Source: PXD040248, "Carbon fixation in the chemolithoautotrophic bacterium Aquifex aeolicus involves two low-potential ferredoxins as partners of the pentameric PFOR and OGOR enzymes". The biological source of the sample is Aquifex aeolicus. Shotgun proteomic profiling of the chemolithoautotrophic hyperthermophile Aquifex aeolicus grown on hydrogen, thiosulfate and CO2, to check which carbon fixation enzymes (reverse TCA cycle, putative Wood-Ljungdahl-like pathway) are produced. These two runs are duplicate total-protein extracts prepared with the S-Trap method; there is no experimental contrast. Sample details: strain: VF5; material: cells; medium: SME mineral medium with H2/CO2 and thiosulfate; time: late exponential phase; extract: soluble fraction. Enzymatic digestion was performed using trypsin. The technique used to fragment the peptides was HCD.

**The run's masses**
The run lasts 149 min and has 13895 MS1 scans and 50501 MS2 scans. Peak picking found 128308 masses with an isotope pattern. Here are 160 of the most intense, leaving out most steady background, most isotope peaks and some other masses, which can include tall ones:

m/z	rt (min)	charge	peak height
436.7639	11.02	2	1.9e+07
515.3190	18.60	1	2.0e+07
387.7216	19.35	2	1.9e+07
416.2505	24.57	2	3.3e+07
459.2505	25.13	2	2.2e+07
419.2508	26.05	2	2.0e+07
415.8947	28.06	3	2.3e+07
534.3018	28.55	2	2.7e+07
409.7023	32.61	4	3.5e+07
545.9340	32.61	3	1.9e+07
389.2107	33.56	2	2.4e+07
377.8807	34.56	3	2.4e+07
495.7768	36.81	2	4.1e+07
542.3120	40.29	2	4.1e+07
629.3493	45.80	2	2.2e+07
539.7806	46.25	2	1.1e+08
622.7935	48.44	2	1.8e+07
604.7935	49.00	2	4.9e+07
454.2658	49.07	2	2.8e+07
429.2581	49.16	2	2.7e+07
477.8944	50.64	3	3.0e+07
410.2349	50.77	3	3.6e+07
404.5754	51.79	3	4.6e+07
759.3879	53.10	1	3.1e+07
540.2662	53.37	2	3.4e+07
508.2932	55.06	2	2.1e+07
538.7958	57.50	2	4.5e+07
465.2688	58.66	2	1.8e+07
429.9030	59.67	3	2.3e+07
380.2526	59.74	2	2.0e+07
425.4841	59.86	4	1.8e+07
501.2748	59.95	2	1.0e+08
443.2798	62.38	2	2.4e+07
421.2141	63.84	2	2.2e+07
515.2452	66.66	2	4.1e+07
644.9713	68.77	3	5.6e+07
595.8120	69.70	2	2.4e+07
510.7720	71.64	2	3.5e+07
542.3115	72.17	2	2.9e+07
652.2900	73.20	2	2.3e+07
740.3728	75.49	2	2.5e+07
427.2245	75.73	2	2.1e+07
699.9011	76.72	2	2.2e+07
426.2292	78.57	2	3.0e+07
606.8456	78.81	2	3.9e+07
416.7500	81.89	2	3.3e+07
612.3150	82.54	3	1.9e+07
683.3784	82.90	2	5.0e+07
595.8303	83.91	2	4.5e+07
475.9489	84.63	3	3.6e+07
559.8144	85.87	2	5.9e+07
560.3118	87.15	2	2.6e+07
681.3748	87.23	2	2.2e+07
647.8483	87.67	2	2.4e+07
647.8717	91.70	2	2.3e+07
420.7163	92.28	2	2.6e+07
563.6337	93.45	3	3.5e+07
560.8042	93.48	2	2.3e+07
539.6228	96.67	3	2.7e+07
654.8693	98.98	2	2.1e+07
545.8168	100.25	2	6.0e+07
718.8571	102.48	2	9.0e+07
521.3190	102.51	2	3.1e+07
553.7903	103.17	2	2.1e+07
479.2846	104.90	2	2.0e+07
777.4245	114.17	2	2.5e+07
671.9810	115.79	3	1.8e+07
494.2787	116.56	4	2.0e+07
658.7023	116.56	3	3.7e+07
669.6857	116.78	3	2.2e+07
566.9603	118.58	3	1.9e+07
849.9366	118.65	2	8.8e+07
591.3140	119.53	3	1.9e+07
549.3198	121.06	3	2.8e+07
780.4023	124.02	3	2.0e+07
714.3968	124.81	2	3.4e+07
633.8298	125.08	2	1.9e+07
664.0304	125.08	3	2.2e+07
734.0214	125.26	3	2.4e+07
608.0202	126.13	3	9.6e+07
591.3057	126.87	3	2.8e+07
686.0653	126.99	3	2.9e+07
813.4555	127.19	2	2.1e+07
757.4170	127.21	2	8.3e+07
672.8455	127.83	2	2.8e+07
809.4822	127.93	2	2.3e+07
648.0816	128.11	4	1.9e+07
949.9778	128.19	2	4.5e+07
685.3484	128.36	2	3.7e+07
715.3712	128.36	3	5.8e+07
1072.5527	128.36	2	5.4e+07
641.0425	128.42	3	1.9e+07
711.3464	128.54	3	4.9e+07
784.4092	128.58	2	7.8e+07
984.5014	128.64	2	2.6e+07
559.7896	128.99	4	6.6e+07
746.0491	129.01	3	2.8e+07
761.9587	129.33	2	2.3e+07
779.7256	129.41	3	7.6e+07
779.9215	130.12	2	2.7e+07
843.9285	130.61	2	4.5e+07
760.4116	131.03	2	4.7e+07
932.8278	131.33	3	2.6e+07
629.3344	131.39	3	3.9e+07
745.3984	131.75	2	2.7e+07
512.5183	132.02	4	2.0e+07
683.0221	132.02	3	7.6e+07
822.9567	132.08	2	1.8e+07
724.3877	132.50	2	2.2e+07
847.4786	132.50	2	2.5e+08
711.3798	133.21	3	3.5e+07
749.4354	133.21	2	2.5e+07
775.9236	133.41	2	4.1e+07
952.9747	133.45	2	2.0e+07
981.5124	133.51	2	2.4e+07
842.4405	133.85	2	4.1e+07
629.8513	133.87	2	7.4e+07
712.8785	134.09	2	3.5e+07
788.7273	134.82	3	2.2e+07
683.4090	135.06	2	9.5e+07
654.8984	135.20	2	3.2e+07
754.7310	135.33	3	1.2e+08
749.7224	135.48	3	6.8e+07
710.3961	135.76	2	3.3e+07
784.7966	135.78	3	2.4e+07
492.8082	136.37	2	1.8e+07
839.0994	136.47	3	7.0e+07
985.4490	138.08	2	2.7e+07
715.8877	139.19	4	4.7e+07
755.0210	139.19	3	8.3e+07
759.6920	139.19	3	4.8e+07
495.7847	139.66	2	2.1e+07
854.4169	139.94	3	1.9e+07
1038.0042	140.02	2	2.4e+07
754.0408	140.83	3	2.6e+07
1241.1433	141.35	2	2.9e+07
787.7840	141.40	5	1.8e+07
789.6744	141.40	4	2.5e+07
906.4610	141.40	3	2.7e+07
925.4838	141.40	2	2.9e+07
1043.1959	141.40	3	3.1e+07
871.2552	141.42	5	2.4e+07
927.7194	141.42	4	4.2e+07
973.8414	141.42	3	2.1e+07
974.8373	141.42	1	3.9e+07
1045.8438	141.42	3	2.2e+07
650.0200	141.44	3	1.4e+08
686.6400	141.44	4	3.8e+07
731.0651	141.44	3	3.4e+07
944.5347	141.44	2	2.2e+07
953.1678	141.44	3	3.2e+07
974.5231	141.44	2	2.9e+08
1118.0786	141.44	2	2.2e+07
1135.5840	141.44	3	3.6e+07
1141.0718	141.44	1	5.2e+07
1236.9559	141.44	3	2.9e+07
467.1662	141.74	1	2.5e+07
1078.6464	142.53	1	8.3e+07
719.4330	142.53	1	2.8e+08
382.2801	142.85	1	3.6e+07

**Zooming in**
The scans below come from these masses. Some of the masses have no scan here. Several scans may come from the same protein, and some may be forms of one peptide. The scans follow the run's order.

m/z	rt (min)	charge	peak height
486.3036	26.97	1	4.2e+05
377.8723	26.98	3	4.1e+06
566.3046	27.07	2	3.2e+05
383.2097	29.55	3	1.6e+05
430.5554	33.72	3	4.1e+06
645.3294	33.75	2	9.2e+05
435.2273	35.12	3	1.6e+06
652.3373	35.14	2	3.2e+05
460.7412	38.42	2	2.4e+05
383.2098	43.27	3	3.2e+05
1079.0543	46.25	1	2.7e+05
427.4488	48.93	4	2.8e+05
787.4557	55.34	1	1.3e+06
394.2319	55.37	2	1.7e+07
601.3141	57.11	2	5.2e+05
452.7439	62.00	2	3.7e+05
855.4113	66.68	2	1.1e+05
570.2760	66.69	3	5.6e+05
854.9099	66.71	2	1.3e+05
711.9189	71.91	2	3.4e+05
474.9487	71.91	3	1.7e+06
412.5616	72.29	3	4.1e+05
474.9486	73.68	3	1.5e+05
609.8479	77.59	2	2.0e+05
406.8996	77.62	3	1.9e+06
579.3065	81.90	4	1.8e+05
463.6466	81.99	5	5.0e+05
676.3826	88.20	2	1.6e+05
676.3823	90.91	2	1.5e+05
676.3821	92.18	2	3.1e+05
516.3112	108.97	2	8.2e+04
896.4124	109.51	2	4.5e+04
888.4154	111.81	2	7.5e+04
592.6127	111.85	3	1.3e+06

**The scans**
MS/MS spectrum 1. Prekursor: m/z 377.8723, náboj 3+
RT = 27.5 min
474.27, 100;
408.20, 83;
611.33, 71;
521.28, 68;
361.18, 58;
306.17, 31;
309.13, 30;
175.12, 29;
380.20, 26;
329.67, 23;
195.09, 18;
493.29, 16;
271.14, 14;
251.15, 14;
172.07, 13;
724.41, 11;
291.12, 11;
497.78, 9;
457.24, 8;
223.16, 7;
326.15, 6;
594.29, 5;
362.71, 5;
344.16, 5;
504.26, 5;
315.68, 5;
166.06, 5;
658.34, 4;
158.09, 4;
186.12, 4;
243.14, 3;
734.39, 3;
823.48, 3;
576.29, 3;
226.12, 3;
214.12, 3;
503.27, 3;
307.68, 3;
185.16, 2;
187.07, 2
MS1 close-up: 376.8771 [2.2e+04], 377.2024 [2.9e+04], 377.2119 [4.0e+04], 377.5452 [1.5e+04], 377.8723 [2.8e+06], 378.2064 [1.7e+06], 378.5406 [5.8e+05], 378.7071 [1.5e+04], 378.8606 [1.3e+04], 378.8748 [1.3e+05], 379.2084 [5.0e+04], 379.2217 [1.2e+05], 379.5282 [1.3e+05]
Proposed peptide: HGNVIHLGER 0.99
Source protein: Pyruvate carboxylase n-terminal domain (pycB, O67483)
Annotated peaks: 175.12 = y1; 361.18 = y3; 474.27 = y4; 611.33 = y5; 306.17 = y5++; 724.41 = y6; 362.71 = y6++; 823.48 = y7; 497.78 = y9++; 195.09 = b2; 309.13 = b3; 408.20 = b4; 521.28 = b5; 658.34 = b6; 329.67 = b6++; 158.09 = y1-NH3; 344.16 = y3-NH3; 457.24 = y4-NH3; 594.29 = y5-NH3; 291.12 = b3-H2O; 503.27 = b5-H2O; 504.26 = b5-NH3; 380.20 = a4; 493.29 = a5; 172.07 = internal GN; 186.12 = internal NV-CO; 187.07 = internal GE; 214.12 = internal NV; 223.16 = internal IH-CO; 251.15 = internal IH; 271.14 = internal GNV

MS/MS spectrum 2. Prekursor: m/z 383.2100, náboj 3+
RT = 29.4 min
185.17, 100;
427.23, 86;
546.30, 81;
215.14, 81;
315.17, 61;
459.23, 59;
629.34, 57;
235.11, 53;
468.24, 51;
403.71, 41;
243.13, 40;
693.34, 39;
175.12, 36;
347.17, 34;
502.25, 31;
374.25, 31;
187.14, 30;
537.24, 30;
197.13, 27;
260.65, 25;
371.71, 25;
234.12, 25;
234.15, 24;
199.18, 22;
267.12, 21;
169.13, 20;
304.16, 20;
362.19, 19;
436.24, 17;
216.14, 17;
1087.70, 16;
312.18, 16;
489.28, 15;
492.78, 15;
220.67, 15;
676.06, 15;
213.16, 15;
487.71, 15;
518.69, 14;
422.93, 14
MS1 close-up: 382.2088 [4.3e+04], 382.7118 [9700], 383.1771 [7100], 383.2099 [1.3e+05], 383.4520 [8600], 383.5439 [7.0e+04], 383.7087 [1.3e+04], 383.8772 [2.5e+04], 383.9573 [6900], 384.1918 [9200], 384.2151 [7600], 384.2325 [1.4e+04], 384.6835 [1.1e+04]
Proposed peptide: VIELM[Oxidation]GDKAR 0.99
Source protein: Pyruvate carboxylase n-terminal domain (pycB, O67483)
Annotated peaks: 175.12 = y1; 374.25 = y3; 489.28 = y4; 546.30 = y5; 693.34 = y6; 347.17 = y6++; 403.71 = y7++; 468.24 = y8++; 213.16 = b2; 629.34 = y6-CH4SO; 315.17 = y6-CH4SO++; 371.71 = y7-CH4SO++; 459.23 = y8-H2O++; 185.17 = a2

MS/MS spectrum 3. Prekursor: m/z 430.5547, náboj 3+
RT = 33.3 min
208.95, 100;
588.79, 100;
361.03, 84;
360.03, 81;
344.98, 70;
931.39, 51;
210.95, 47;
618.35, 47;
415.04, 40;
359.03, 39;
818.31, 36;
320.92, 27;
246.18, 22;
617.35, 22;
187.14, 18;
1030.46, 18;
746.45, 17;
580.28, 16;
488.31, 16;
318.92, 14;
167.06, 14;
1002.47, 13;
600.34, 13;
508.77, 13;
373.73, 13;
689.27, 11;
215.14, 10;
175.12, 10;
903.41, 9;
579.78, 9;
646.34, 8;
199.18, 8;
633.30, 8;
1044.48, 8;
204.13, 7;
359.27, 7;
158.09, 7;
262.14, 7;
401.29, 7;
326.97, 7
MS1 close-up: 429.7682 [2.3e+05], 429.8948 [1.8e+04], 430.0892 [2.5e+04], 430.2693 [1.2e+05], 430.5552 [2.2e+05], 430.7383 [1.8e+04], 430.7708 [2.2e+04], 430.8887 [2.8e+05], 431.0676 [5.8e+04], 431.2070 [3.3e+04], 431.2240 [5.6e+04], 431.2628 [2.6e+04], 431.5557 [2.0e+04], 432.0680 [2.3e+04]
Proposed peptide: IC[Carbamidomethyl]RNEEELVK 0.99
Source protein: Pyruvate carboxylase n-terminal domain (pycB, O67483)
Annotated peaks: 246.18 = y2; 359.27 = y3; 488.31 = y4; 617.35 = y5; 508.77 = y8++; 588.79 = y9++; 931.39 = b7; 1044.48 = b8; 579.78 = y9-H2O++; 580.28 = y9-NH3++

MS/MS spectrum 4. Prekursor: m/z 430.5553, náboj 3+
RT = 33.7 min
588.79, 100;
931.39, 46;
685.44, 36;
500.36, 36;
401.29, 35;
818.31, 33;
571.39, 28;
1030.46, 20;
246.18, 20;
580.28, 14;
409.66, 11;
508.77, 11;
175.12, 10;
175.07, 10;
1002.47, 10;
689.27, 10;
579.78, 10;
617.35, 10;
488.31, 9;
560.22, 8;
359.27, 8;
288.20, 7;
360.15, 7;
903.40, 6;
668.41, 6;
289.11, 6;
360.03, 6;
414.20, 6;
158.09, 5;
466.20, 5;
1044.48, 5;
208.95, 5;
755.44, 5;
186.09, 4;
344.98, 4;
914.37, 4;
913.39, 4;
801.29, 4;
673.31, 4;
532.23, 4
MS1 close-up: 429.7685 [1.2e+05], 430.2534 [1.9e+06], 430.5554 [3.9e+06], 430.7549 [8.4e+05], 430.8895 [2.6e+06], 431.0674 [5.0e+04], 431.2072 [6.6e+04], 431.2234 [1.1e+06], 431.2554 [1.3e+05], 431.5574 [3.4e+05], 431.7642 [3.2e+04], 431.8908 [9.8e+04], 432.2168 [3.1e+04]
The same precursor as scan 3 and at about the same time. Recurring here: scan 3's b7, b8, y2, y3, y4, y5, y8++ and y9++.
Proposed peptide: IC[Carbamidomethyl]RNEEELVK 0.99
Source protein: Pyruvate carboxylase n-terminal domain (pycB, O67483)
Annotated peaks: 246.18 = y2; 359.27 = y3; 488.31 = y4; 617.35 = y5; 508.77 = y8++; 588.79 = y9++; 673.31 = b5; 931.39 = b7; 466.20 = b7++; 1044.48 = b8; 579.78 = y9-H2O++; 580.28 = y9-NH3++; 913.39 = b7-H2O; 914.37 = b7-NH3; 903.40 = a7; 560.22 = internal C[Carbamidomethyl]RNE

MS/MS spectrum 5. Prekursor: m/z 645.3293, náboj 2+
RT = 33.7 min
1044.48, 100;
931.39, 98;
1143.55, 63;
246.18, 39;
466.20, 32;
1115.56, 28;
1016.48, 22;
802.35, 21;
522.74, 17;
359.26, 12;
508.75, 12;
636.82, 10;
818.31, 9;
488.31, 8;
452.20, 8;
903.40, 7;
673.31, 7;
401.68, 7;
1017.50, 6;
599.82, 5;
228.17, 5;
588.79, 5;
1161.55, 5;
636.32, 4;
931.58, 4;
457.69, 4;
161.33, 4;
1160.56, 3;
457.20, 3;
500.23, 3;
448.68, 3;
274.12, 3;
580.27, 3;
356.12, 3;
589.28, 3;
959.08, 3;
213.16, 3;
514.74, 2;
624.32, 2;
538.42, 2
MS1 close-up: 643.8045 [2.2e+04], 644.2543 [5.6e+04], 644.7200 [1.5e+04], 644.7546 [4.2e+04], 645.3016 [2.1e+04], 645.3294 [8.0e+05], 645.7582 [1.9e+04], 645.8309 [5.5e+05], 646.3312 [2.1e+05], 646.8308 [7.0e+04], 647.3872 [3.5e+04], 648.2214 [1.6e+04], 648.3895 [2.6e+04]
Same neutral mass as scan 4, at another charge and at about the same time. Recurring here: that scan's b5, b7, b7++, b8, y2, y3, y4 and y9++.
Proposed peptide: IC[Carbamidomethyl]RNEEELVK 0.99
Source protein: Pyruvate carboxylase n-terminal domain (pycB, O67483)
Annotated peaks: 246.18 = y2; 359.26 = y3; 488.31 = y4; 588.79 = y9++; 274.12 = b2; 673.31 = b5; 802.35 = b6; 401.68 = b6++; 931.39 = b7; 466.20 = b7++; 1044.48 = b8; 522.74 = b8++; 1143.55 = b9; 228.17 = y2-H2O; 580.27 = y9-NH3++; 457.20 = b7-H2O++; 457.69 = b7-NH3++; 903.40 = a7; 1016.48 = a8; 1115.56 = a9; 636.32 = parent-H2O++; 636.82 = parent-NH3++; 213.16 = internal LV

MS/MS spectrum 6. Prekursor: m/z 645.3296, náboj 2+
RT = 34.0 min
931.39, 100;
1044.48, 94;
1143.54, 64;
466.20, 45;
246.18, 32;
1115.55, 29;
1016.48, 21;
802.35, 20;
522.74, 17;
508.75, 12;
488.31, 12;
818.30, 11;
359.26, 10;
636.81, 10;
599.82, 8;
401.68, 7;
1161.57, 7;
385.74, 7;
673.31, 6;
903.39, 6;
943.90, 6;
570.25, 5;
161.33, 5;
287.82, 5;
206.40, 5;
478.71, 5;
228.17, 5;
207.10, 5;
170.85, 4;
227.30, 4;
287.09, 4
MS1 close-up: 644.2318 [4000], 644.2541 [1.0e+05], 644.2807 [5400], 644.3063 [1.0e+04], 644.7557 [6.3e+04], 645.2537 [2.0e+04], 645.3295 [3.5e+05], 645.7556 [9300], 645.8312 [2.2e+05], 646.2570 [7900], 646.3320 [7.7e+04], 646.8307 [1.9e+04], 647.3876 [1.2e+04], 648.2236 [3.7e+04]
Same neutral mass as scan 4, at another charge and at about the same time. Shared peaks include that scan's b5, b7, b7++, b8, y2, y3 and y4.
Proposed peptide: IC[Carbamidomethyl]RNEEELVK 0.99
Source protein: Pyruvate carboxylase n-terminal domain (pycB, O67483)
Annotated peaks: 246.18 = y2; 359.26 = y3; 488.31 = y4; 673.31 = b5; 802.35 = b6; 401.68 = b6++; 931.39 = b7; 466.20 = b7++; 1044.48 = b8; 522.74 = b8++; 1143.54 = b9; 228.17 = y2-H2O; 903.39 = a7; 1016.48 = a8; 1115.55 = a9; 636.81 = parent-NH3++

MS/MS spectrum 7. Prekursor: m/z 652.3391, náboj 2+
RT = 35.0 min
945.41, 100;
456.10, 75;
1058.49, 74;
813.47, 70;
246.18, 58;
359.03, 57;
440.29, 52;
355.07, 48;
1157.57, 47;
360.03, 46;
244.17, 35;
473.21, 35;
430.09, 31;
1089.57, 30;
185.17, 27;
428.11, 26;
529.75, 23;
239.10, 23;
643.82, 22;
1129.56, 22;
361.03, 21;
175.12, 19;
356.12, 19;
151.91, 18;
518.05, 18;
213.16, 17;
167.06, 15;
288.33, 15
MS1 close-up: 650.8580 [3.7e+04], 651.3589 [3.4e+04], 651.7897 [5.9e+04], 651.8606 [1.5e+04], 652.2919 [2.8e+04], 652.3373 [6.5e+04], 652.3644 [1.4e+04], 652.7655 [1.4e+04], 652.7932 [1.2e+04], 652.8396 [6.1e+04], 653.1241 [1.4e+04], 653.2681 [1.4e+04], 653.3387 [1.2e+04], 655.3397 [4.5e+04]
Proposed peptide: IC[Propionamide]RNEEELVK 0.25
Source protein: Pyruvate carboxylase n-terminal domain (pycB, O67483), if the peptide is right
Annotated peaks: 246.18 = y2; 945.41 = b7; 473.21 = b7++; 1058.49 = b8; 529.75 = b8++; 1157.57 = b9; 1129.56 = a9; 643.82 = parent-NH3++

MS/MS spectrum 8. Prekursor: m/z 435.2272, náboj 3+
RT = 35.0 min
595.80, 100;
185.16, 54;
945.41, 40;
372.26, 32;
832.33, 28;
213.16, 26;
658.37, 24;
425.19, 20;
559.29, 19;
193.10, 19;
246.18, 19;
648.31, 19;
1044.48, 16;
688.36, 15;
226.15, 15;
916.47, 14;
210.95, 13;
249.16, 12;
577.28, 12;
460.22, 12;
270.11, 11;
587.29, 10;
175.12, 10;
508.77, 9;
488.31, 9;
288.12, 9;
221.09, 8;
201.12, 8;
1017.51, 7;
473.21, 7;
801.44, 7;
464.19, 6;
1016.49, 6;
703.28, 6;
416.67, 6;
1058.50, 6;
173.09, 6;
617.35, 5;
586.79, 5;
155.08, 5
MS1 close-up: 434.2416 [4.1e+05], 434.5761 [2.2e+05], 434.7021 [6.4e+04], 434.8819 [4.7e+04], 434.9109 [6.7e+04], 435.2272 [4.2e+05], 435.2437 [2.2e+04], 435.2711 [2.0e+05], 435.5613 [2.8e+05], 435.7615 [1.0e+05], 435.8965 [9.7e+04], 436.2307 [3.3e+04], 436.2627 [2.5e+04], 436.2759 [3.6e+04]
Relative to scan 6, the neutral mass is about 14.02 Da heavier. The peaks in common include scan 6's y2 and y4. Shifted by that mass, divided by the ion's charge: that scan's b7 to 945.41, b7++ to 473.21, b8 to 1058.50.
Proposed peptide: IC[Propionamide]RNEEELVK 0.90
Source protein: Pyruvate carboxylase n-terminal domain (pycB, O67483)
Annotated peaks: 246.18 = y2; 488.31 = y4; 617.35 = y5; 508.77 = y8++; 595.80 = y9++; 945.41 = b7; 473.21 = b7++; 1058.50 = b8; 586.79 = y9-H2O++; 587.29 = y9-NH3++

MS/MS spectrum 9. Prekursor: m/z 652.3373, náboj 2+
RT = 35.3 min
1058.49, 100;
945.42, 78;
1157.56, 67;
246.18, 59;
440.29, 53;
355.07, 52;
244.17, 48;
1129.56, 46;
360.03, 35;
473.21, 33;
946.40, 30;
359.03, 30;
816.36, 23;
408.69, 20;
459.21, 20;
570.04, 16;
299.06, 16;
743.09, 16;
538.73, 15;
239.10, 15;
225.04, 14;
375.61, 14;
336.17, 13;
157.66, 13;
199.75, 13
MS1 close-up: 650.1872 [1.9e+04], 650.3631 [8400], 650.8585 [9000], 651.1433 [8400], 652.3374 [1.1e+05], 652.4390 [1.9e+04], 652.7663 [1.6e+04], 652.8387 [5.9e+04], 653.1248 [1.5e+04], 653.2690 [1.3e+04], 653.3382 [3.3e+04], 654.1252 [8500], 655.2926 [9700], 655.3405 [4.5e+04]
Proposed peptide: IC[Carbamidomethyl]RNEE[Methyl]ELVK 0.15; else IC[Carbamidomethyl]RNE[Methyl]EELVK 0.15; else IC[Carbamidomethyl]R[Methyl]NEEELVK 0.10
These differ only in where the modification sits.
Source protein: Pyruvate carboxylase n-terminal domain (pycB, O67483), if the peptide is right
Annotated peaks for the leading candidate: 246.18 = y2; 816.36 = b6; 408.69 = b6++; 473.21 = b7++; 1058.49 = b8; 1157.56 = b9; 1129.56 = a9

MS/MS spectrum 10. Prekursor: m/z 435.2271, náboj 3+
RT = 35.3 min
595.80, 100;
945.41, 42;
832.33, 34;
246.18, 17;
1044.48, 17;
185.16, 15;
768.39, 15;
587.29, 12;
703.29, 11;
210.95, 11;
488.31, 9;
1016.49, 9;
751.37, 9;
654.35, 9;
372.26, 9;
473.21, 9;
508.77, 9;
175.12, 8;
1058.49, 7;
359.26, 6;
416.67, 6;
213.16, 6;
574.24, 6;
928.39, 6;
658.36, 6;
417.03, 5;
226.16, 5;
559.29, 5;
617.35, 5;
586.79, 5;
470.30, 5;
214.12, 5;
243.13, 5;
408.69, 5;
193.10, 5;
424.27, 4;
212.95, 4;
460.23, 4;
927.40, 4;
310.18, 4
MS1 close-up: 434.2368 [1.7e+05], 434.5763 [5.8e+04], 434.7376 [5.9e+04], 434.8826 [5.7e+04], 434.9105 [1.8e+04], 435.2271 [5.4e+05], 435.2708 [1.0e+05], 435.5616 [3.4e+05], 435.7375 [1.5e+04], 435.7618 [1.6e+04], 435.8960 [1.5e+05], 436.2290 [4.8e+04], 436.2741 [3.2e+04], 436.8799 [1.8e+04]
The same precursor as scan 8 and at about the same time. Shared peaks include scan 8's b7, b7++, b8, y2, y4, y5, y8++ and y9++.
Proposed peptide: IC[Propionamide]RNEEELVK 0.90
Source protein: Pyruvate carboxylase n-terminal domain (pycB, O67483)
Annotated peaks: 246.18 = y2; 359.26 = y3; 488.31 = y4; 617.35 = y5; 508.77 = y8++; 595.80 = y9++; 408.69 = b6++; 945.41 = b7; 473.21 = b7++; 1058.49 = b8; 470.30 = y4-H2O; 586.79 = y9-H2O++; 587.29 = y9-NH3++; 927.40 = b7-H2O; 928.39 = b7-NH3; 185.16 = internal LV-CO; 213.16 = internal LV; 243.13 = internal EL; 574.24 = internal C[Propionamide]RNE

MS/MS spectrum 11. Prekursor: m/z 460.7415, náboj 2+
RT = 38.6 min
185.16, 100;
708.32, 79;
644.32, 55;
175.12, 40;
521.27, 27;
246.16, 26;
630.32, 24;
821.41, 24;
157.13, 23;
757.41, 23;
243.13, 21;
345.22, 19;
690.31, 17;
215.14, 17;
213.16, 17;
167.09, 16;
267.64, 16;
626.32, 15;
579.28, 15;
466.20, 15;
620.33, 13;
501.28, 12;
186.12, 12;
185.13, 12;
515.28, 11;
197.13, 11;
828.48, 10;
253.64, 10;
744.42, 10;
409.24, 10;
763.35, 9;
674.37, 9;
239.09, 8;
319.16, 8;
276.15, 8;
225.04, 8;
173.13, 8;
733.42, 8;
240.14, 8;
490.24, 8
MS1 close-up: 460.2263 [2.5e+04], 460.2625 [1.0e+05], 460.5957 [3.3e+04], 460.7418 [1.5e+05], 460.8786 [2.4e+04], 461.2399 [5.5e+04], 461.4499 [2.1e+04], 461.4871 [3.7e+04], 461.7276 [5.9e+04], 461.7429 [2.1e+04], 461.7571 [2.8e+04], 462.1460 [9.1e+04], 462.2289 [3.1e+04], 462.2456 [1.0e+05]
Relative to scan 2, the neutral mass is about 227.14 Da lighter. The peaks in common include scan 2's b2. Shifted by that mass: that scan's y5 to 319.16 (y3 here), y6 to 466.20 (y4 here).
Proposed peptide: VIELM[Oxidation]GDK 0.99
Source protein: Pyruvate carboxylase n-terminal domain (pycB, O67483)
Annotated peaks: 319.16 = y3; 466.20 = y4; 579.28 = y5; 708.32 = y6; 821.41 = y7; 213.16 = b2; 515.28 = y5-CH4SO; 644.32 = y6-CH4SO; 690.31 = y6-H2O; 757.41 = y7-CH4SO; 185.16 = a2

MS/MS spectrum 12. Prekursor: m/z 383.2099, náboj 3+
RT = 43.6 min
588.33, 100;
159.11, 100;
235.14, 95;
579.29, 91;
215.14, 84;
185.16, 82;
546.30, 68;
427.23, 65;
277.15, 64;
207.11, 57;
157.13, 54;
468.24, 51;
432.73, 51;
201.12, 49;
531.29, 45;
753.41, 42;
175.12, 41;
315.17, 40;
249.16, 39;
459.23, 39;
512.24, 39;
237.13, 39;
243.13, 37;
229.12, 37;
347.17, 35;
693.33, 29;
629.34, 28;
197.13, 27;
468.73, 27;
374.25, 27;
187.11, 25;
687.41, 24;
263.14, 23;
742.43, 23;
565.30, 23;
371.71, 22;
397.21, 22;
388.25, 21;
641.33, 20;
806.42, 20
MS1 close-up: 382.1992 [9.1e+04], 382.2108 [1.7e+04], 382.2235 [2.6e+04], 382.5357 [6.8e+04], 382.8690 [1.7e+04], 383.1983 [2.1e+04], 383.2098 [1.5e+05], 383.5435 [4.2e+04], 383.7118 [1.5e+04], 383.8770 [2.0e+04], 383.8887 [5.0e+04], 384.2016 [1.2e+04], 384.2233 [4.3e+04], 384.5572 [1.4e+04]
Same precursor as scan 2, but 14 min later. Recurring here: that scan's y1, y3, y5, y6, y6++ and y8++.
Proposed peptide: VIELM[Oxidation]GDKAR 0.99
Source protein: Pyruvate carboxylase n-terminal domain (pycB, O67483)
Annotated peaks: 175.12 = y1; 374.25 = y3; 546.30 = y5; 693.33 = y6; 347.17 = y6++; 806.42 = y7; 468.24 = y8++; 629.34 = y6-CH4SO; 315.17 = y6-CH4SO++; 742.43 = y7-CH4SO; 459.23 = y8-H2O++; 641.33 = b6-H2O; 185.16 = a2

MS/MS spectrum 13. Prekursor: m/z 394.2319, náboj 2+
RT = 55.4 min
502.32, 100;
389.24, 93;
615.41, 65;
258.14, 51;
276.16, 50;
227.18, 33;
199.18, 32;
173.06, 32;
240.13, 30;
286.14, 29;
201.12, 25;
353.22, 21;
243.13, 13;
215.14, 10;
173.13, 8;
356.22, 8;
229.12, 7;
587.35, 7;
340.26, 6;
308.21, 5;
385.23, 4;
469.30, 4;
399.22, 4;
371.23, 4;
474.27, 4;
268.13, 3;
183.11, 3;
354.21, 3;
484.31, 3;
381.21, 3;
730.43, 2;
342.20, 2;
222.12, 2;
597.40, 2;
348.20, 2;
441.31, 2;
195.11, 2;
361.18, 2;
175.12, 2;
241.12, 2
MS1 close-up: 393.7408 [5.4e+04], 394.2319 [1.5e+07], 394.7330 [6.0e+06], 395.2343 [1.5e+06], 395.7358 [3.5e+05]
Proposed peptide: GDLLLEK 0.99
Source protein: Pyruvate carboxylase n-terminal domain (pycB, O67483)
Annotated peaks: 276.16 = y2; 389.24 = y3; 502.32 = y4; 615.41 = y5; 308.21 = y5++; 730.43 = y6; 173.06 = b2; 286.14 = b3; 399.22 = b4; 371.23 = y3-H2O; 484.31 = y4-H2O; 597.40 = y5-H2O; 268.13 = b3-H2O; 381.21 = b4-H2O; 258.14 = a3; 385.23 = parent-H2O++; 199.18 = internal LL-CO; 201.12 = internal DL-CO; 215.14 = internal LE-CO; 227.18 = internal LL; 229.12 = internal DL; 243.13 = internal LE; 340.26 = internal LLL; 342.20 = internal DLL; 356.22 = internal LLE; 469.30 = internal LLLE

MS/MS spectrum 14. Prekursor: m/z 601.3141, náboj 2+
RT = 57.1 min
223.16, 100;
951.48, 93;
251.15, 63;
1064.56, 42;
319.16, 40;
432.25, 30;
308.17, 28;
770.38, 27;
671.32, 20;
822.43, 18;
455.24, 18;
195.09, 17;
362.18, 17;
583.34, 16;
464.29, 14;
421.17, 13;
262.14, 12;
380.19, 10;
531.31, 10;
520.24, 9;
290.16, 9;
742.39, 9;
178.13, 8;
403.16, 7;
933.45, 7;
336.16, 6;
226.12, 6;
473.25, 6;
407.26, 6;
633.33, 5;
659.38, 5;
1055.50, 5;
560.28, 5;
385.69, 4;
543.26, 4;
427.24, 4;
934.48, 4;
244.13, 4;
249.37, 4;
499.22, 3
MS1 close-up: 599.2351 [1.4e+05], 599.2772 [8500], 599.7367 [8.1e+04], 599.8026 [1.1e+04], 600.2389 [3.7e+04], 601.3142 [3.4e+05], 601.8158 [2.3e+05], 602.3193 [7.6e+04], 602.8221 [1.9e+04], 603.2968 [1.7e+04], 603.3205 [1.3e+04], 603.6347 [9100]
Proposed peptide: HIEYQVLGDK 0.99
Source protein: Pyruvate carboxylase n-terminal domain (pycB, O67483)
Annotated peaks: 262.14 = y2; 319.16 = y3; 432.25 = y4; 531.31 = y5; 659.38 = y6; 822.43 = y7; 951.48 = y8; 1064.56 = y9; 251.15 = b2; 380.19 = b3; 543.26 = b4; 671.32 = b5; 336.16 = b5++; 770.38 = b6; 385.69 = b6++; 1055.50 = b9; 244.13 = y2-H2O; 933.45 = y8-H2O; 362.18 = b3-H2O; 223.16 = a2; 742.39 = a6; 403.16 = internal EYQ-H2O; 421.17 = internal EYQ; 520.24 = internal EYQV

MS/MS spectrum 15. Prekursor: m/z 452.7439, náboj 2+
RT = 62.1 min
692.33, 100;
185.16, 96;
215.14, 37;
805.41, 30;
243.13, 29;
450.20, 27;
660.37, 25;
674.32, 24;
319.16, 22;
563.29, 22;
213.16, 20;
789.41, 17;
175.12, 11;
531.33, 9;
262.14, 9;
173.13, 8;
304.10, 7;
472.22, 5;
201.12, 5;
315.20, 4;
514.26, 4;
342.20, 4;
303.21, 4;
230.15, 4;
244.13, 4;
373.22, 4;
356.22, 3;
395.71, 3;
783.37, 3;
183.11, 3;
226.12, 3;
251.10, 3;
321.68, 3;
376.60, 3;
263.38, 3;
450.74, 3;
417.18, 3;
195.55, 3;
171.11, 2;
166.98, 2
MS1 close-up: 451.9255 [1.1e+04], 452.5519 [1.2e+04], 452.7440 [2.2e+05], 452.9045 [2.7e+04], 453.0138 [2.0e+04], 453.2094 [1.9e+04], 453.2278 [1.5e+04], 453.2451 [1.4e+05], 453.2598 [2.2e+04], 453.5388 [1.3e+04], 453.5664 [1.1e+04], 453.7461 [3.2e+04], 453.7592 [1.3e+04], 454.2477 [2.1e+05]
Compared with scan 11, this peptide measures about 16.00 Da lighter. Shared peaks include that scan's b2 and y3. Moved by the same mass: scan 11's y4 to 450.20, y5 to 563.29, y6 to 692.33, y7 to 805.41.
Proposed peptide: VIELMGDK 0.99
Source protein: Pyruvate carboxylase n-terminal domain (pycB, O67483)
Annotated peaks: 262.14 = y2; 319.16 = y3; 450.20 = y4; 563.29 = y5; 692.33 = y6; 805.41 = y7; 213.16 = b2; 342.20 = b3; 674.32 = y6-H2O; 185.16 = a2; 215.14 = internal IE-CO; 243.13 = internal IE; 304.10 = internal MGD; 417.18 = internal LMGD

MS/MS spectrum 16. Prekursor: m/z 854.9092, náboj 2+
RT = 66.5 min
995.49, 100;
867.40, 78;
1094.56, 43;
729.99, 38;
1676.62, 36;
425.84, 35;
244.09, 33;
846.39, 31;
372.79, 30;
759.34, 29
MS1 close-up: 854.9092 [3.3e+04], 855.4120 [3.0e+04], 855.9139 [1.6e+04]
Proposed peptide: NEEELVKNYEQASR 0.90
Source protein: Pyruvate carboxylase n-terminal domain (pycB, O67483)
Annotated peaks: 867.40 = y7; 995.49 = y8; 1094.56 = y9; 244.09 = b2; 759.34 = b13-NH3++; 846.39 = parent-NH3++

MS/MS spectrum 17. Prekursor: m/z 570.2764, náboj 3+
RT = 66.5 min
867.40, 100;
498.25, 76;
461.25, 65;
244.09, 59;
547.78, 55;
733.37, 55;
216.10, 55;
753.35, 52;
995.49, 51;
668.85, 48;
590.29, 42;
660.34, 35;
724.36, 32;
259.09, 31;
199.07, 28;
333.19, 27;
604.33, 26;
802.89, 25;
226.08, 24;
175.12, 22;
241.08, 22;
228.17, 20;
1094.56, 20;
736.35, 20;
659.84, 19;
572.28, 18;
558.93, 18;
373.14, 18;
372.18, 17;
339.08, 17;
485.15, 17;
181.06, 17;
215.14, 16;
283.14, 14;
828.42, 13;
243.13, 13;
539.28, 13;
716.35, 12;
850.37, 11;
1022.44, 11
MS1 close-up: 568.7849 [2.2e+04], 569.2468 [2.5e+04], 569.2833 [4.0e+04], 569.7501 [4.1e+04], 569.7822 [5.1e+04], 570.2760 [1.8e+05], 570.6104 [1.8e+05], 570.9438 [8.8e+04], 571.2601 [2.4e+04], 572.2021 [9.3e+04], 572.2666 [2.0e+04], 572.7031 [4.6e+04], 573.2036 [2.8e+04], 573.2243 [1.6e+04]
The same neutral mass as scan 16, at another charge and at about the same time. The peaks in common include scan 16's b2, y7, y8 and y9.
Proposed peptide: NEEELVKNYEQASR 0.99
Source protein: Pyruvate carboxylase n-terminal domain (pycB, O67483)
Annotated peaks: 175.12 = y1; 333.19 = y3; 461.25 = y4; 590.29 = y5; 753.35 = y6; 867.40 = y7; 995.49 = y8; 498.25 = y8++; 1094.56 = y9; 547.78 = y9++; 604.33 = y10++; 668.85 = y11++; 733.37 = y12++; 244.09 = b2; 373.14 = b3; 572.28 = y5-H2O; 850.37 = y7-NH3; 659.84 = y11-H2O++; 660.34 = y11-NH3++; 724.36 = y12-H2O++; 226.08 = b2-H2O; 485.15 = b4-NH3; 216.10 = a2; 215.14 = internal EL-CO; 228.17 = internal VK; 241.08 = internal EE-H2O; 243.13 = internal EL; 259.09 = internal EE

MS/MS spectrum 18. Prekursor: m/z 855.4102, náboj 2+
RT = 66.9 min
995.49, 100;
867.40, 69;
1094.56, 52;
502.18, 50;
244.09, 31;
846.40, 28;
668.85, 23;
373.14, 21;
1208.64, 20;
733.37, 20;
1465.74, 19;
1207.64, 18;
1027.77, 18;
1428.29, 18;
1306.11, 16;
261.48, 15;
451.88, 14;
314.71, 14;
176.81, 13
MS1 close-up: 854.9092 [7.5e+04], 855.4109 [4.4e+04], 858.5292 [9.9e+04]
Proposed peptide: NEEELVKNYEQASR selected as M+1 0.90
Source protein: Pyruvate carboxylase n-terminal domain (pycB, O67483)
Annotated peaks: 867.40 = y7; 995.49 = y8; 1094.56 = y9; 1207.64 = y10; 668.85 = y11++; 1465.74 = y12; 733.37 = y12++; 244.09 = b2; 373.14 = b3; 502.18 = b4; 846.40 = parent-NH3++; 1208.64 = y10 isotope

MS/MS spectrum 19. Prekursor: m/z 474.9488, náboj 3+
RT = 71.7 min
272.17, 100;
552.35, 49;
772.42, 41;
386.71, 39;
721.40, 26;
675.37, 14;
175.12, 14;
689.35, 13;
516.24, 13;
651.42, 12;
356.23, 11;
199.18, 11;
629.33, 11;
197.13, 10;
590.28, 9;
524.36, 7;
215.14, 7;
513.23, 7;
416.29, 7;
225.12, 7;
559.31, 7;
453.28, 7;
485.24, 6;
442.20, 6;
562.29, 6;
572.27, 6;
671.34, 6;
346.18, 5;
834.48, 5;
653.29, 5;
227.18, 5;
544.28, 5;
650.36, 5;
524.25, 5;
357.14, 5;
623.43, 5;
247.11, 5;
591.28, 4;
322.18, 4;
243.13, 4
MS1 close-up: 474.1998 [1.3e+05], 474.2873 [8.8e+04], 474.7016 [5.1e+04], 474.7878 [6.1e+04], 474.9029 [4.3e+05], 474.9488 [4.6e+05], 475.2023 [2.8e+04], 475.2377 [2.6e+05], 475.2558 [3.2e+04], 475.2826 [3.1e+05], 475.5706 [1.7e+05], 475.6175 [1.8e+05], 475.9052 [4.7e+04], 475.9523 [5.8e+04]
Proposed peptide: KAGVPVVPGSDGVLK 0.90
Source protein: Pyruvate carboxylase n-terminal domain (pycB, O67483)
Annotated peaks: 416.29 = y4; 675.37 = y7; 772.42 = y8; 386.71 = y8++; 356.23 = b4; 453.28 = b5; 552.35 = b6; 651.42 = b7; 524.36 = a6; 623.43 = a7; 357.14 = internal PGSD; 513.23 = internal PGSDGV

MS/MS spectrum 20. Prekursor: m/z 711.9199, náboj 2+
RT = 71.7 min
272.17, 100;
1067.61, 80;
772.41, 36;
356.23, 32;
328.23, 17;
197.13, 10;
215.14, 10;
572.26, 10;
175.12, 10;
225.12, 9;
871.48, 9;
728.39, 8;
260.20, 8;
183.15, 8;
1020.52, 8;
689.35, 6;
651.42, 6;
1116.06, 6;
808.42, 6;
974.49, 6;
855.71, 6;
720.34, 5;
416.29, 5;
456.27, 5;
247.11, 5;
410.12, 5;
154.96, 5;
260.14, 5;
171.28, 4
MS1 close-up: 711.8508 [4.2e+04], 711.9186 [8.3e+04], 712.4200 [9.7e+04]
The same neutral mass as scan 19, at another charge and at about the same time. Recurring here: that scan's b4, b7, y4 and y8.
Proposed peptide: KAGVPVVPGSDGVLK 0.90
Source protein: Pyruvate carboxylase n-terminal domain (pycB, O67483)
Annotated peaks: 260.20 = y2; 416.29 = y4; 772.41 = y8; 871.48 = y9; 1067.61 = y11; 356.23 = b4; 651.42 = b7; 328.23 = a4; 197.13 = internal VP

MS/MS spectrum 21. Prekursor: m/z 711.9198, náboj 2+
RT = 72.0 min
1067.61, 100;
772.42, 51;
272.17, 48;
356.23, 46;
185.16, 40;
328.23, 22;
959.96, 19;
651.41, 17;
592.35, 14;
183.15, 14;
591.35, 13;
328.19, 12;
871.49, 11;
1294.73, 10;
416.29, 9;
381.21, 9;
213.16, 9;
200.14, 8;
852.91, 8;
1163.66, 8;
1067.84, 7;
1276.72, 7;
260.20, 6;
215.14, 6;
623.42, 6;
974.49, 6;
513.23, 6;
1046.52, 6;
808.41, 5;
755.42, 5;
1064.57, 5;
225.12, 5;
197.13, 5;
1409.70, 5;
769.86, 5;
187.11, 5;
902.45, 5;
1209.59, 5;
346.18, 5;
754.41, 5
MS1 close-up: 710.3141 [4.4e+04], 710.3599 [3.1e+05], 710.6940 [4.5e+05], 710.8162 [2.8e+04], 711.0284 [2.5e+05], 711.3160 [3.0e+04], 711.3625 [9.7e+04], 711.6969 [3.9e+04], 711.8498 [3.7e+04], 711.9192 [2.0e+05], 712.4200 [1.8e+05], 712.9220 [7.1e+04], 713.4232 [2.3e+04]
Same precursor as scan 20 and at about the same time. Recurring here: that scan's b4, b7, y2, y4, y8, y9 and y11.
Proposed peptide: KAGVPVVPGSDGVLK 0.99
Source protein: Pyruvate carboxylase n-terminal domain (pycB, O67483)
Annotated peaks: 260.20 = y2; 416.29 = y4; 772.42 = y8; 871.49 = y9; 1067.61 = y11; 1294.73 = y14; 200.14 = b2; 356.23 = b4; 651.41 = b7; 1064.57 = b12; 1276.72 = b14; 754.41 = y8-H2O; 328.23 = a4; 185.16 = internal VL-CO; 197.13 = internal VP; 213.16 = internal VL; 513.23 = internal PGSDGV

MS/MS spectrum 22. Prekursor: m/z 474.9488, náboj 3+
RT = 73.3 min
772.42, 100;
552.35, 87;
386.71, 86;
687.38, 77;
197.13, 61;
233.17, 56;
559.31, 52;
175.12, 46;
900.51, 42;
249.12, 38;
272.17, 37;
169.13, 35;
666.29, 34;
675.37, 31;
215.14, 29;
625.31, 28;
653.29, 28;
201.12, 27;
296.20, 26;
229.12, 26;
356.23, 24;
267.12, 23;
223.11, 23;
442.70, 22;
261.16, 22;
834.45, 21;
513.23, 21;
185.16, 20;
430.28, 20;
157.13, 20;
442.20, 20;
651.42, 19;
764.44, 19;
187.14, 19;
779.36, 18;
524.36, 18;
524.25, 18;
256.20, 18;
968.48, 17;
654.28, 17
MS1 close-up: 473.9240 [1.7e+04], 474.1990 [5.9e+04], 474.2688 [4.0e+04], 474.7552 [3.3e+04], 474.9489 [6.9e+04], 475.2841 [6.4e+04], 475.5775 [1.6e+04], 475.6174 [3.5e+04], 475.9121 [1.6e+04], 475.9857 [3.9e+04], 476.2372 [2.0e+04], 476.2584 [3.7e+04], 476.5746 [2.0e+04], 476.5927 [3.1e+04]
The same precursor as scan 19, but 2 min later. Recurring here: scan 19's b4, b6, b7, y7, y8 and y8++.
Proposed peptide: KAGVPVVPGSDGVLK 0.90
Source protein: Pyruvate carboxylase n-terminal domain (pycB, O67483)
Annotated peaks: 675.37 = y7; 772.42 = y8; 386.71 = y8++; 356.23 = b4; 552.35 = b6; 651.42 = b7; 524.36 = a6; 296.20 = internal VPV; 513.23 = internal PGSDGV

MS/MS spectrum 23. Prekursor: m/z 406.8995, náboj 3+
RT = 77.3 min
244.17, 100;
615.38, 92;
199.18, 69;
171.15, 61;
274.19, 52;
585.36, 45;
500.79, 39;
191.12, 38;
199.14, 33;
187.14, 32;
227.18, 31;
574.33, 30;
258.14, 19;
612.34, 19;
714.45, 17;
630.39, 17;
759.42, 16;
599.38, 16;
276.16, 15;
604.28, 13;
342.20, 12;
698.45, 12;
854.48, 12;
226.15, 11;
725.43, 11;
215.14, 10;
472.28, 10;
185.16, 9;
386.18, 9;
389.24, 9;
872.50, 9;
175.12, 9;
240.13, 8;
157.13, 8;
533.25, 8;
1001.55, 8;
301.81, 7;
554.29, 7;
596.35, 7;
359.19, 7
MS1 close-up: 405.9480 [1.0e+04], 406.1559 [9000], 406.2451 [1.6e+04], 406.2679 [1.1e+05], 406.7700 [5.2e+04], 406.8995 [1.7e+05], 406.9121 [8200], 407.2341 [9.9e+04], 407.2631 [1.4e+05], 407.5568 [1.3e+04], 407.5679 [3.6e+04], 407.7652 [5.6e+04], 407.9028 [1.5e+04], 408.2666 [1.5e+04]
Relative to scan 13, the neutral mass is about 431.23 Da heavier. Shared peaks include that scan's y2 and y3. Moved by the same mass: that scan's b2 to 604.28 (b6 here).
Proposed peptide: AFGRGDLLLEK 0.99
Source protein: Pyruvate carboxylase n-terminal domain (pycB, O67483)
Annotated peaks: 276.16 = y2; 389.24 = y3; 500.79 = y9++; 574.33 = y10++; 604.28 = b6; 359.19 = b7++; 472.28 = b9++; 258.14 = y2-H2O; 191.12 = a2

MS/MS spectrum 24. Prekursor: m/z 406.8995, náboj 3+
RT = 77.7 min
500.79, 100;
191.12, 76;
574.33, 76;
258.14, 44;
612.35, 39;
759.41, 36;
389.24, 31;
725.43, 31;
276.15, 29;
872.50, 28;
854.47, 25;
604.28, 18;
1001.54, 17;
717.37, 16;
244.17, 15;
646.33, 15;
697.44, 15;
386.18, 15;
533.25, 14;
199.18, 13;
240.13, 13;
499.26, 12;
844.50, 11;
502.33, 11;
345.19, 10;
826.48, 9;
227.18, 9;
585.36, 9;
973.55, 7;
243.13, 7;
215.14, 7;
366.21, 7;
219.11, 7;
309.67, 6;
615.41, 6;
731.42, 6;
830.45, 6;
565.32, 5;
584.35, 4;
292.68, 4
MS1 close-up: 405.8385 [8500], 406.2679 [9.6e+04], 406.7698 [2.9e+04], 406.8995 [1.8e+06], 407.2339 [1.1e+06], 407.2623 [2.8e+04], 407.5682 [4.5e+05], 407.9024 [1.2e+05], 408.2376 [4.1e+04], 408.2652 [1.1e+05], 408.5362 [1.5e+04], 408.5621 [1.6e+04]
Same precursor as scan 23 and at about the same time. The peaks in common include scan 23's b6, y2, y3, y9++ and y10++.
Proposed peptide: AFGRGDLLLEK 0.99
Source protein: Pyruvate carboxylase n-terminal domain (pycB, O67483)
Annotated peaks: 276.15 = y2; 389.24 = y3; 502.33 = y4; 615.41 = y5; 500.79 = y9++; 574.33 = y10++; 219.11 = b2; 604.28 = b6; 717.37 = b7; 830.45 = b8; 258.14 = y2-H2O; 565.32 = y10-H2O++; 191.12 = a2; 199.18 = internal LL-CO; 215.14 = internal LE-CO; 227.18 = internal LL; 243.13 = internal LE; 386.18 = internal GRGD

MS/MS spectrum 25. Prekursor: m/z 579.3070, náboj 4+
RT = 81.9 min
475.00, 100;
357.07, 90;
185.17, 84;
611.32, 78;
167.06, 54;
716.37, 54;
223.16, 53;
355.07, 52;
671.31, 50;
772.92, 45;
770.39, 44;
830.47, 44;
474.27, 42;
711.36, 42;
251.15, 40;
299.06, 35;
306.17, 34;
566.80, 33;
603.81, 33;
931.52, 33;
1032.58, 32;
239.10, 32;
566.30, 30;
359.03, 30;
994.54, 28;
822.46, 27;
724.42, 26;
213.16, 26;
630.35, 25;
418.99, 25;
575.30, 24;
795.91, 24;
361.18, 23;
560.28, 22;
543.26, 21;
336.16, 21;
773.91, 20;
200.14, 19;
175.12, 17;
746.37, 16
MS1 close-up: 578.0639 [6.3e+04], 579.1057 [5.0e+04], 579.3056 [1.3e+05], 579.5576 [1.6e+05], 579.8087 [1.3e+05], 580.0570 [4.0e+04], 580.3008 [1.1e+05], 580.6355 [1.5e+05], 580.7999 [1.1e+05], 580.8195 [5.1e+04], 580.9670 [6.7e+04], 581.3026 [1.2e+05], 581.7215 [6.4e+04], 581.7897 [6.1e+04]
Compared with scan 14, the neutral mass is about 1112.59 Da heavier. Shared peaks include scan 14's b2, b4, b5, b5++ and b6.
Proposed peptide: HIEYQVLGDKHGNVIHLGER 0.99
Source protein: Pyruvate carboxylase n-terminal domain (pycB, O67483)
Annotated peaks: 175.12 = y1; 361.18 = y3; 474.27 = y4; 611.32 = y5; 306.17 = y5++; 724.42 = y6; 994.54 = y9; 566.30 = y10++; 630.35 = y11++; 716.37 = y13++; 772.92 = y14++; 822.46 = y15++; 251.15 = b2; 543.26 = b4; 671.31 = b5; 336.16 = b5++; 770.39 = b6; 746.37 = b13++; 795.91 = b14++; 223.16 = a2; 185.17 = internal VL-CO; 213.16 = internal VL; 566.80 = y10++ isotope

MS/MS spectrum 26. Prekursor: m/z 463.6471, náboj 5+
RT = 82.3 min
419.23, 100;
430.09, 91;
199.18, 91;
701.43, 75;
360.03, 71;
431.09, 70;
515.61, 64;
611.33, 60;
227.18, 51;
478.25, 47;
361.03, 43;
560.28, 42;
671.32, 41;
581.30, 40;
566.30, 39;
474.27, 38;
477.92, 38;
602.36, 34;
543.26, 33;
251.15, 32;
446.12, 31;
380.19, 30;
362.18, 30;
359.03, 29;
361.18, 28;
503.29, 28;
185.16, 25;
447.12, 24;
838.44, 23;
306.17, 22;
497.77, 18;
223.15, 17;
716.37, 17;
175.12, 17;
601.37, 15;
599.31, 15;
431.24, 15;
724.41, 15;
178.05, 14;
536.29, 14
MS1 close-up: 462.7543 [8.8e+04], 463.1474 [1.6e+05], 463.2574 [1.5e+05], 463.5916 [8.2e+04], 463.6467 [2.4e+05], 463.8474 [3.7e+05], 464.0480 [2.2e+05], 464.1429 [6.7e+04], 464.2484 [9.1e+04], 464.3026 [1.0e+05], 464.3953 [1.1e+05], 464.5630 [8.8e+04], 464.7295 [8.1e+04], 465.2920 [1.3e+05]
Same neutral mass as scan 25, in a different charge state and at about the same time. The peaks in common include that scan's b5, y1, y3, y4, y5, y5++, y6 and y10++.
Proposed peptide: HIEYQVLGDKHGNVIHLGER 0.99
Source protein: Pyruvate carboxylase n-terminal domain (pycB, O67483)
Annotated peaks: 175.12 = y1; 361.18 = y3; 474.27 = y4; 611.33 = y5; 306.17 = y5++; 724.41 = y6; 497.77 = y9++; 566.30 = y10++; 477.92 = y13+++; 515.61 = y14+++; 251.15 = b2; 380.19 = b3; 543.26 = b4; 671.32 = b5; 362.18 = b3-H2O; 223.15 = a2; 478.25 = y13+++ isotope

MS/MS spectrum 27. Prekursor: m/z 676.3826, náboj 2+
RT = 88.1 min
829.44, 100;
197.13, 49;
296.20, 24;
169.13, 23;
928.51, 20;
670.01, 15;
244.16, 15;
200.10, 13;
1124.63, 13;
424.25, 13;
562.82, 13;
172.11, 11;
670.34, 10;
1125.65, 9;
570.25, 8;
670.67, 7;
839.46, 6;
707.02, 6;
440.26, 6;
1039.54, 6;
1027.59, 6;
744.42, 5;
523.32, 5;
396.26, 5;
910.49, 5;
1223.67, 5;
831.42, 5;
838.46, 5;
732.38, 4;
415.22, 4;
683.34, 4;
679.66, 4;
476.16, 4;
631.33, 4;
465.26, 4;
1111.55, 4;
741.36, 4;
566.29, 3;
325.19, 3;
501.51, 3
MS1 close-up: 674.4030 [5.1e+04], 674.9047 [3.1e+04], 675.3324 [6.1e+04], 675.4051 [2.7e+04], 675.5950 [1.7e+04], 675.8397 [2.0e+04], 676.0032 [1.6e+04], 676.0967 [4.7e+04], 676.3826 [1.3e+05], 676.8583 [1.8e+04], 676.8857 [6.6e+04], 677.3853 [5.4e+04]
Proposed peptide: AGVPVVPGSD[Carbamidomethyl]GVLK 0.35
Source protein: Pyruvate carboxylase n-terminal domain (pycB, O67483), if the peptide is right
Annotated peaks: 732.38 = y7; 829.44 = y8; 415.22 = y8++; 928.51 = y9; 1027.59 = y10; 1124.63 = y11; 562.82 = y11++; 325.19 = b4; 424.25 = b5; 523.32 = b6; 910.49 = y9-H2O; 396.26 = a5; 169.13 = internal VP-CO; 197.13 = internal VP; 296.20 = internal VPV; 570.25 = internal PGSD[Carbamidomethyl]GV

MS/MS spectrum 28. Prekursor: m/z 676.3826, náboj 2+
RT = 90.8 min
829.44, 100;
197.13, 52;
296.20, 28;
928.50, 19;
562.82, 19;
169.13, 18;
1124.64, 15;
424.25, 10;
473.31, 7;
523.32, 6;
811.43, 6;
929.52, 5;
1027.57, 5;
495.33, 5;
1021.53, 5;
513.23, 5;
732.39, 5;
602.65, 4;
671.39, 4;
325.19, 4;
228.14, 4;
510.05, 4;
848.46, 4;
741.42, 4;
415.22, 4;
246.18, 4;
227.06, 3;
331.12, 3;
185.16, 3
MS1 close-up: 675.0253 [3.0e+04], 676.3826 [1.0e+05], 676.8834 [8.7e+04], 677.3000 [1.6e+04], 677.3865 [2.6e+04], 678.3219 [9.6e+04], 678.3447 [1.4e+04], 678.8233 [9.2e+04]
Proposed peptide: unassigned

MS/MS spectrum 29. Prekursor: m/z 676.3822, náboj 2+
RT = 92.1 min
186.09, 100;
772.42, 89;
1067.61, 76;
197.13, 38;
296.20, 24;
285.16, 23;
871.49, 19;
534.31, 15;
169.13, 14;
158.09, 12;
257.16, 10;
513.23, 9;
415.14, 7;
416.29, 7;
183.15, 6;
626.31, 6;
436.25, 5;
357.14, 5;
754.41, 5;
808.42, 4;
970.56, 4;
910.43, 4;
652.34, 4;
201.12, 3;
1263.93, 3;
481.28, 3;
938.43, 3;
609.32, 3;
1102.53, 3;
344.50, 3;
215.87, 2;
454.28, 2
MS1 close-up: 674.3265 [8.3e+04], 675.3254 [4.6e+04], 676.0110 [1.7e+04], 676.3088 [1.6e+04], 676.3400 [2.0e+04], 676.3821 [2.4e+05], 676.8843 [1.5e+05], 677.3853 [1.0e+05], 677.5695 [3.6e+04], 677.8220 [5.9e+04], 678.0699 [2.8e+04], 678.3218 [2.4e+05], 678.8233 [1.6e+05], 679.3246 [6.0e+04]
Proposed peptide: [Carbamidomethyl]-AGVPVVPGSDGVLK 0.35
Source protein: Pyruvate carboxylase n-terminal domain (pycB, O67483), if the peptide is right
Annotated peaks: 416.29 = y4; 772.42 = y8; 871.49 = y9; 436.25 = y9++; 970.56 = y10; 1067.61 = y11; 534.31 = y11++; 186.09 = b2; 285.16 = b3; 481.28 = b5; 754.41 = y8-H2O; 158.09 = a2; 257.16 = a3; 169.13 = internal VP-CO; 197.13 = internal VP; 296.20 = internal VPV; 357.14 = internal PGSD; 513.23 = internal PGSDGV

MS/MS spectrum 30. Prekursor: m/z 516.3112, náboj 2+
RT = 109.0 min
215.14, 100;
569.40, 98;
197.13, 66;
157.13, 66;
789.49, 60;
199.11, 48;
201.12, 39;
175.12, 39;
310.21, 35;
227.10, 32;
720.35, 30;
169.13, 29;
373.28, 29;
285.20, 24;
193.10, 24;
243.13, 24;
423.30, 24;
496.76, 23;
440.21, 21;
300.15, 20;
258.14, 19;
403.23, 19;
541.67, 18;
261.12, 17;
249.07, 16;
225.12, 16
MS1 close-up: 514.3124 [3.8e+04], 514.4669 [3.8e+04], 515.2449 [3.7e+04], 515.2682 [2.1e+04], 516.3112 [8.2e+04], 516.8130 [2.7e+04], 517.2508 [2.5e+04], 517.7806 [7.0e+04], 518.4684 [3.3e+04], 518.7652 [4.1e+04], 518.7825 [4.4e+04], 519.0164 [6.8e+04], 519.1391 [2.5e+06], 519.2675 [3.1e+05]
Proposed peptide: EIGYPVLLK 0.85; else EIGYPVILK 0.10
These differ only by I and L, which have the same mass.
Source protein: Pyruvate carboxylase n-terminal domain (pycB, O67483)
Annotated peaks for the leading candidate: 373.28 = y3; 569.40 = y5; 285.20 = y5++; 789.49 = y7; 243.13 = b2; 300.15 = b3; 225.12 = b2-H2O; 215.14 = a2; 310.21 = internal PVL; 423.30 = internal PVLL

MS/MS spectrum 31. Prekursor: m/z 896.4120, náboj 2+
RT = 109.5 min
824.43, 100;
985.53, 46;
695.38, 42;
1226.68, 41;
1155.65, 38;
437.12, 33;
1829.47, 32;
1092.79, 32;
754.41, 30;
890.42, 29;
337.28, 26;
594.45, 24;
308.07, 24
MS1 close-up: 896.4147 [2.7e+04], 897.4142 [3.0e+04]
Proposed peptide: M[Oxidation]C[Carbamidomethyl]EEAGITFIGPHWK 0.90
Source protein: Pyruvate carboxylase n-terminal domain (pycB, O67483)
Annotated peaks: 985.53 = y8; 1155.65 = y10; 1226.68 = y11; 308.07 = b2; 437.12 = b3

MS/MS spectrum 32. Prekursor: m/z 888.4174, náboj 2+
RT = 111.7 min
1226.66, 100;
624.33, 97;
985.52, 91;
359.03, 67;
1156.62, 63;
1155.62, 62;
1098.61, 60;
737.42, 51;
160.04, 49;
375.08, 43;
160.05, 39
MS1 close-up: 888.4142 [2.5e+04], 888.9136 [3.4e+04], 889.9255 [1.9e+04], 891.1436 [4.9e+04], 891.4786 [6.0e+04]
Against scan 31, the neutral mass is about 15.99 Da lighter. The peaks in common include scan 31's y8, y10 and y11.
Proposed peptide: MC[Carbamidomethyl]EEAGITFIGPHWK 0.90
Source protein: Pyruvate carboxylase n-terminal domain (pycB, O67483)
Annotated peaks: 624.33 = y5; 737.42 = y6; 985.52 = y8; 1098.61 = y9; 1155.62 = y10; 1226.66 = y11; 1156.62 = y10 isotope

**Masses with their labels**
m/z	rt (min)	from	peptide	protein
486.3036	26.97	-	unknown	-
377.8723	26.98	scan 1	HGNVIHLGER	pycB
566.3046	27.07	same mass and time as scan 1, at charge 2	HGNVIHLGER	pycB
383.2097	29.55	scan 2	VIELM[Oxidation]GDKAR	pycB
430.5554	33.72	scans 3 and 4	IC[Carbamidomethyl]RNEEELVK	pycB
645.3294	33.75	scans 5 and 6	IC[Carbamidomethyl]RNEEELVK	pycB
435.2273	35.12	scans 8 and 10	IC[Propionamide]RNEEELVK	pycB
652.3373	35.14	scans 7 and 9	IC[Propionamide]RNEEELVK (only a guess)	pycB, if the peptide is right
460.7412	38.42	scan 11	VIELM[Oxidation]GDK	pycB
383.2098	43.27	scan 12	VIELM[Oxidation]GDKAR	pycB
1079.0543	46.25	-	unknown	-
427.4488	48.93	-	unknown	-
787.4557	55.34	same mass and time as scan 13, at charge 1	GDLLLEK	pycB
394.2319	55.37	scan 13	GDLLLEK	pycB
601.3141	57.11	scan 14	HIEYQVLGDK	pycB
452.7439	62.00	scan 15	VIELMGDK	pycB
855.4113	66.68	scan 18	NEEELVKNYEQASR selected as M+1	pycB
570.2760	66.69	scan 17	NEEELVKNYEQASR	pycB
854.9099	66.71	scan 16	NEEELVKNYEQASR	pycB
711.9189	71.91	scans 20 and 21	KAGVPVVPGSDGVLK	pycB
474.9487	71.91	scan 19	KAGVPVVPGSDGVLK	pycB
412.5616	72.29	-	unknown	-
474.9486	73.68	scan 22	KAGVPVVPGSDGVLK	pycB
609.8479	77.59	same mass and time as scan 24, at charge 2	AFGRGDLLLEK	pycB
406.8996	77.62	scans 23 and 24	AFGRGDLLLEK	pycB
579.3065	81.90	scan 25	HIEYQVLGDKHGNVIHLGER	pycB
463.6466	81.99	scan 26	HIEYQVLGDKHGNVIHLGER	pycB
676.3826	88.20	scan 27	AGVPVVPGSD[Carbamidomethyl]GVLK (only a guess)	pycB, if the peptide is right
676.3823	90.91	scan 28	unknown	-
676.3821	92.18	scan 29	[Carbamidomethyl]-AGVPVVPGSDGVLK (only a guess)	pycB, if the peptide is right
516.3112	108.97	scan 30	EIGYPVLLK	pycB
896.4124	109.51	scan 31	M[Oxidation]C[Carbamidomethyl]EEAGITFIGPHWK	pycB
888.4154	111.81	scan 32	MC[Carbamidomethyl]EEAGITFIGPHWK	pycB
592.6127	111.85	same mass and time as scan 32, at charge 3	MC[Carbamidomethyl]EEAGITFIGPHWK	pycB

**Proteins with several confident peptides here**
- Scans 1, 2, 3, 4, 5, 6, 8, 10, 11, 12, 13, 14, 15, 16, 17, 18, 19, 20, 21, 22, 23, 24, 25, 26, 30, 31 and 32: 12 peptides of Pyruvate carboxylase n-terminal domain (pycB, O67483). These scans cover residues 93-117, 124-138, 149-157, 169-185, 190-200 and 207-226 of its 472 residues. Scans 7, 9, 27 and 29 may belong here too.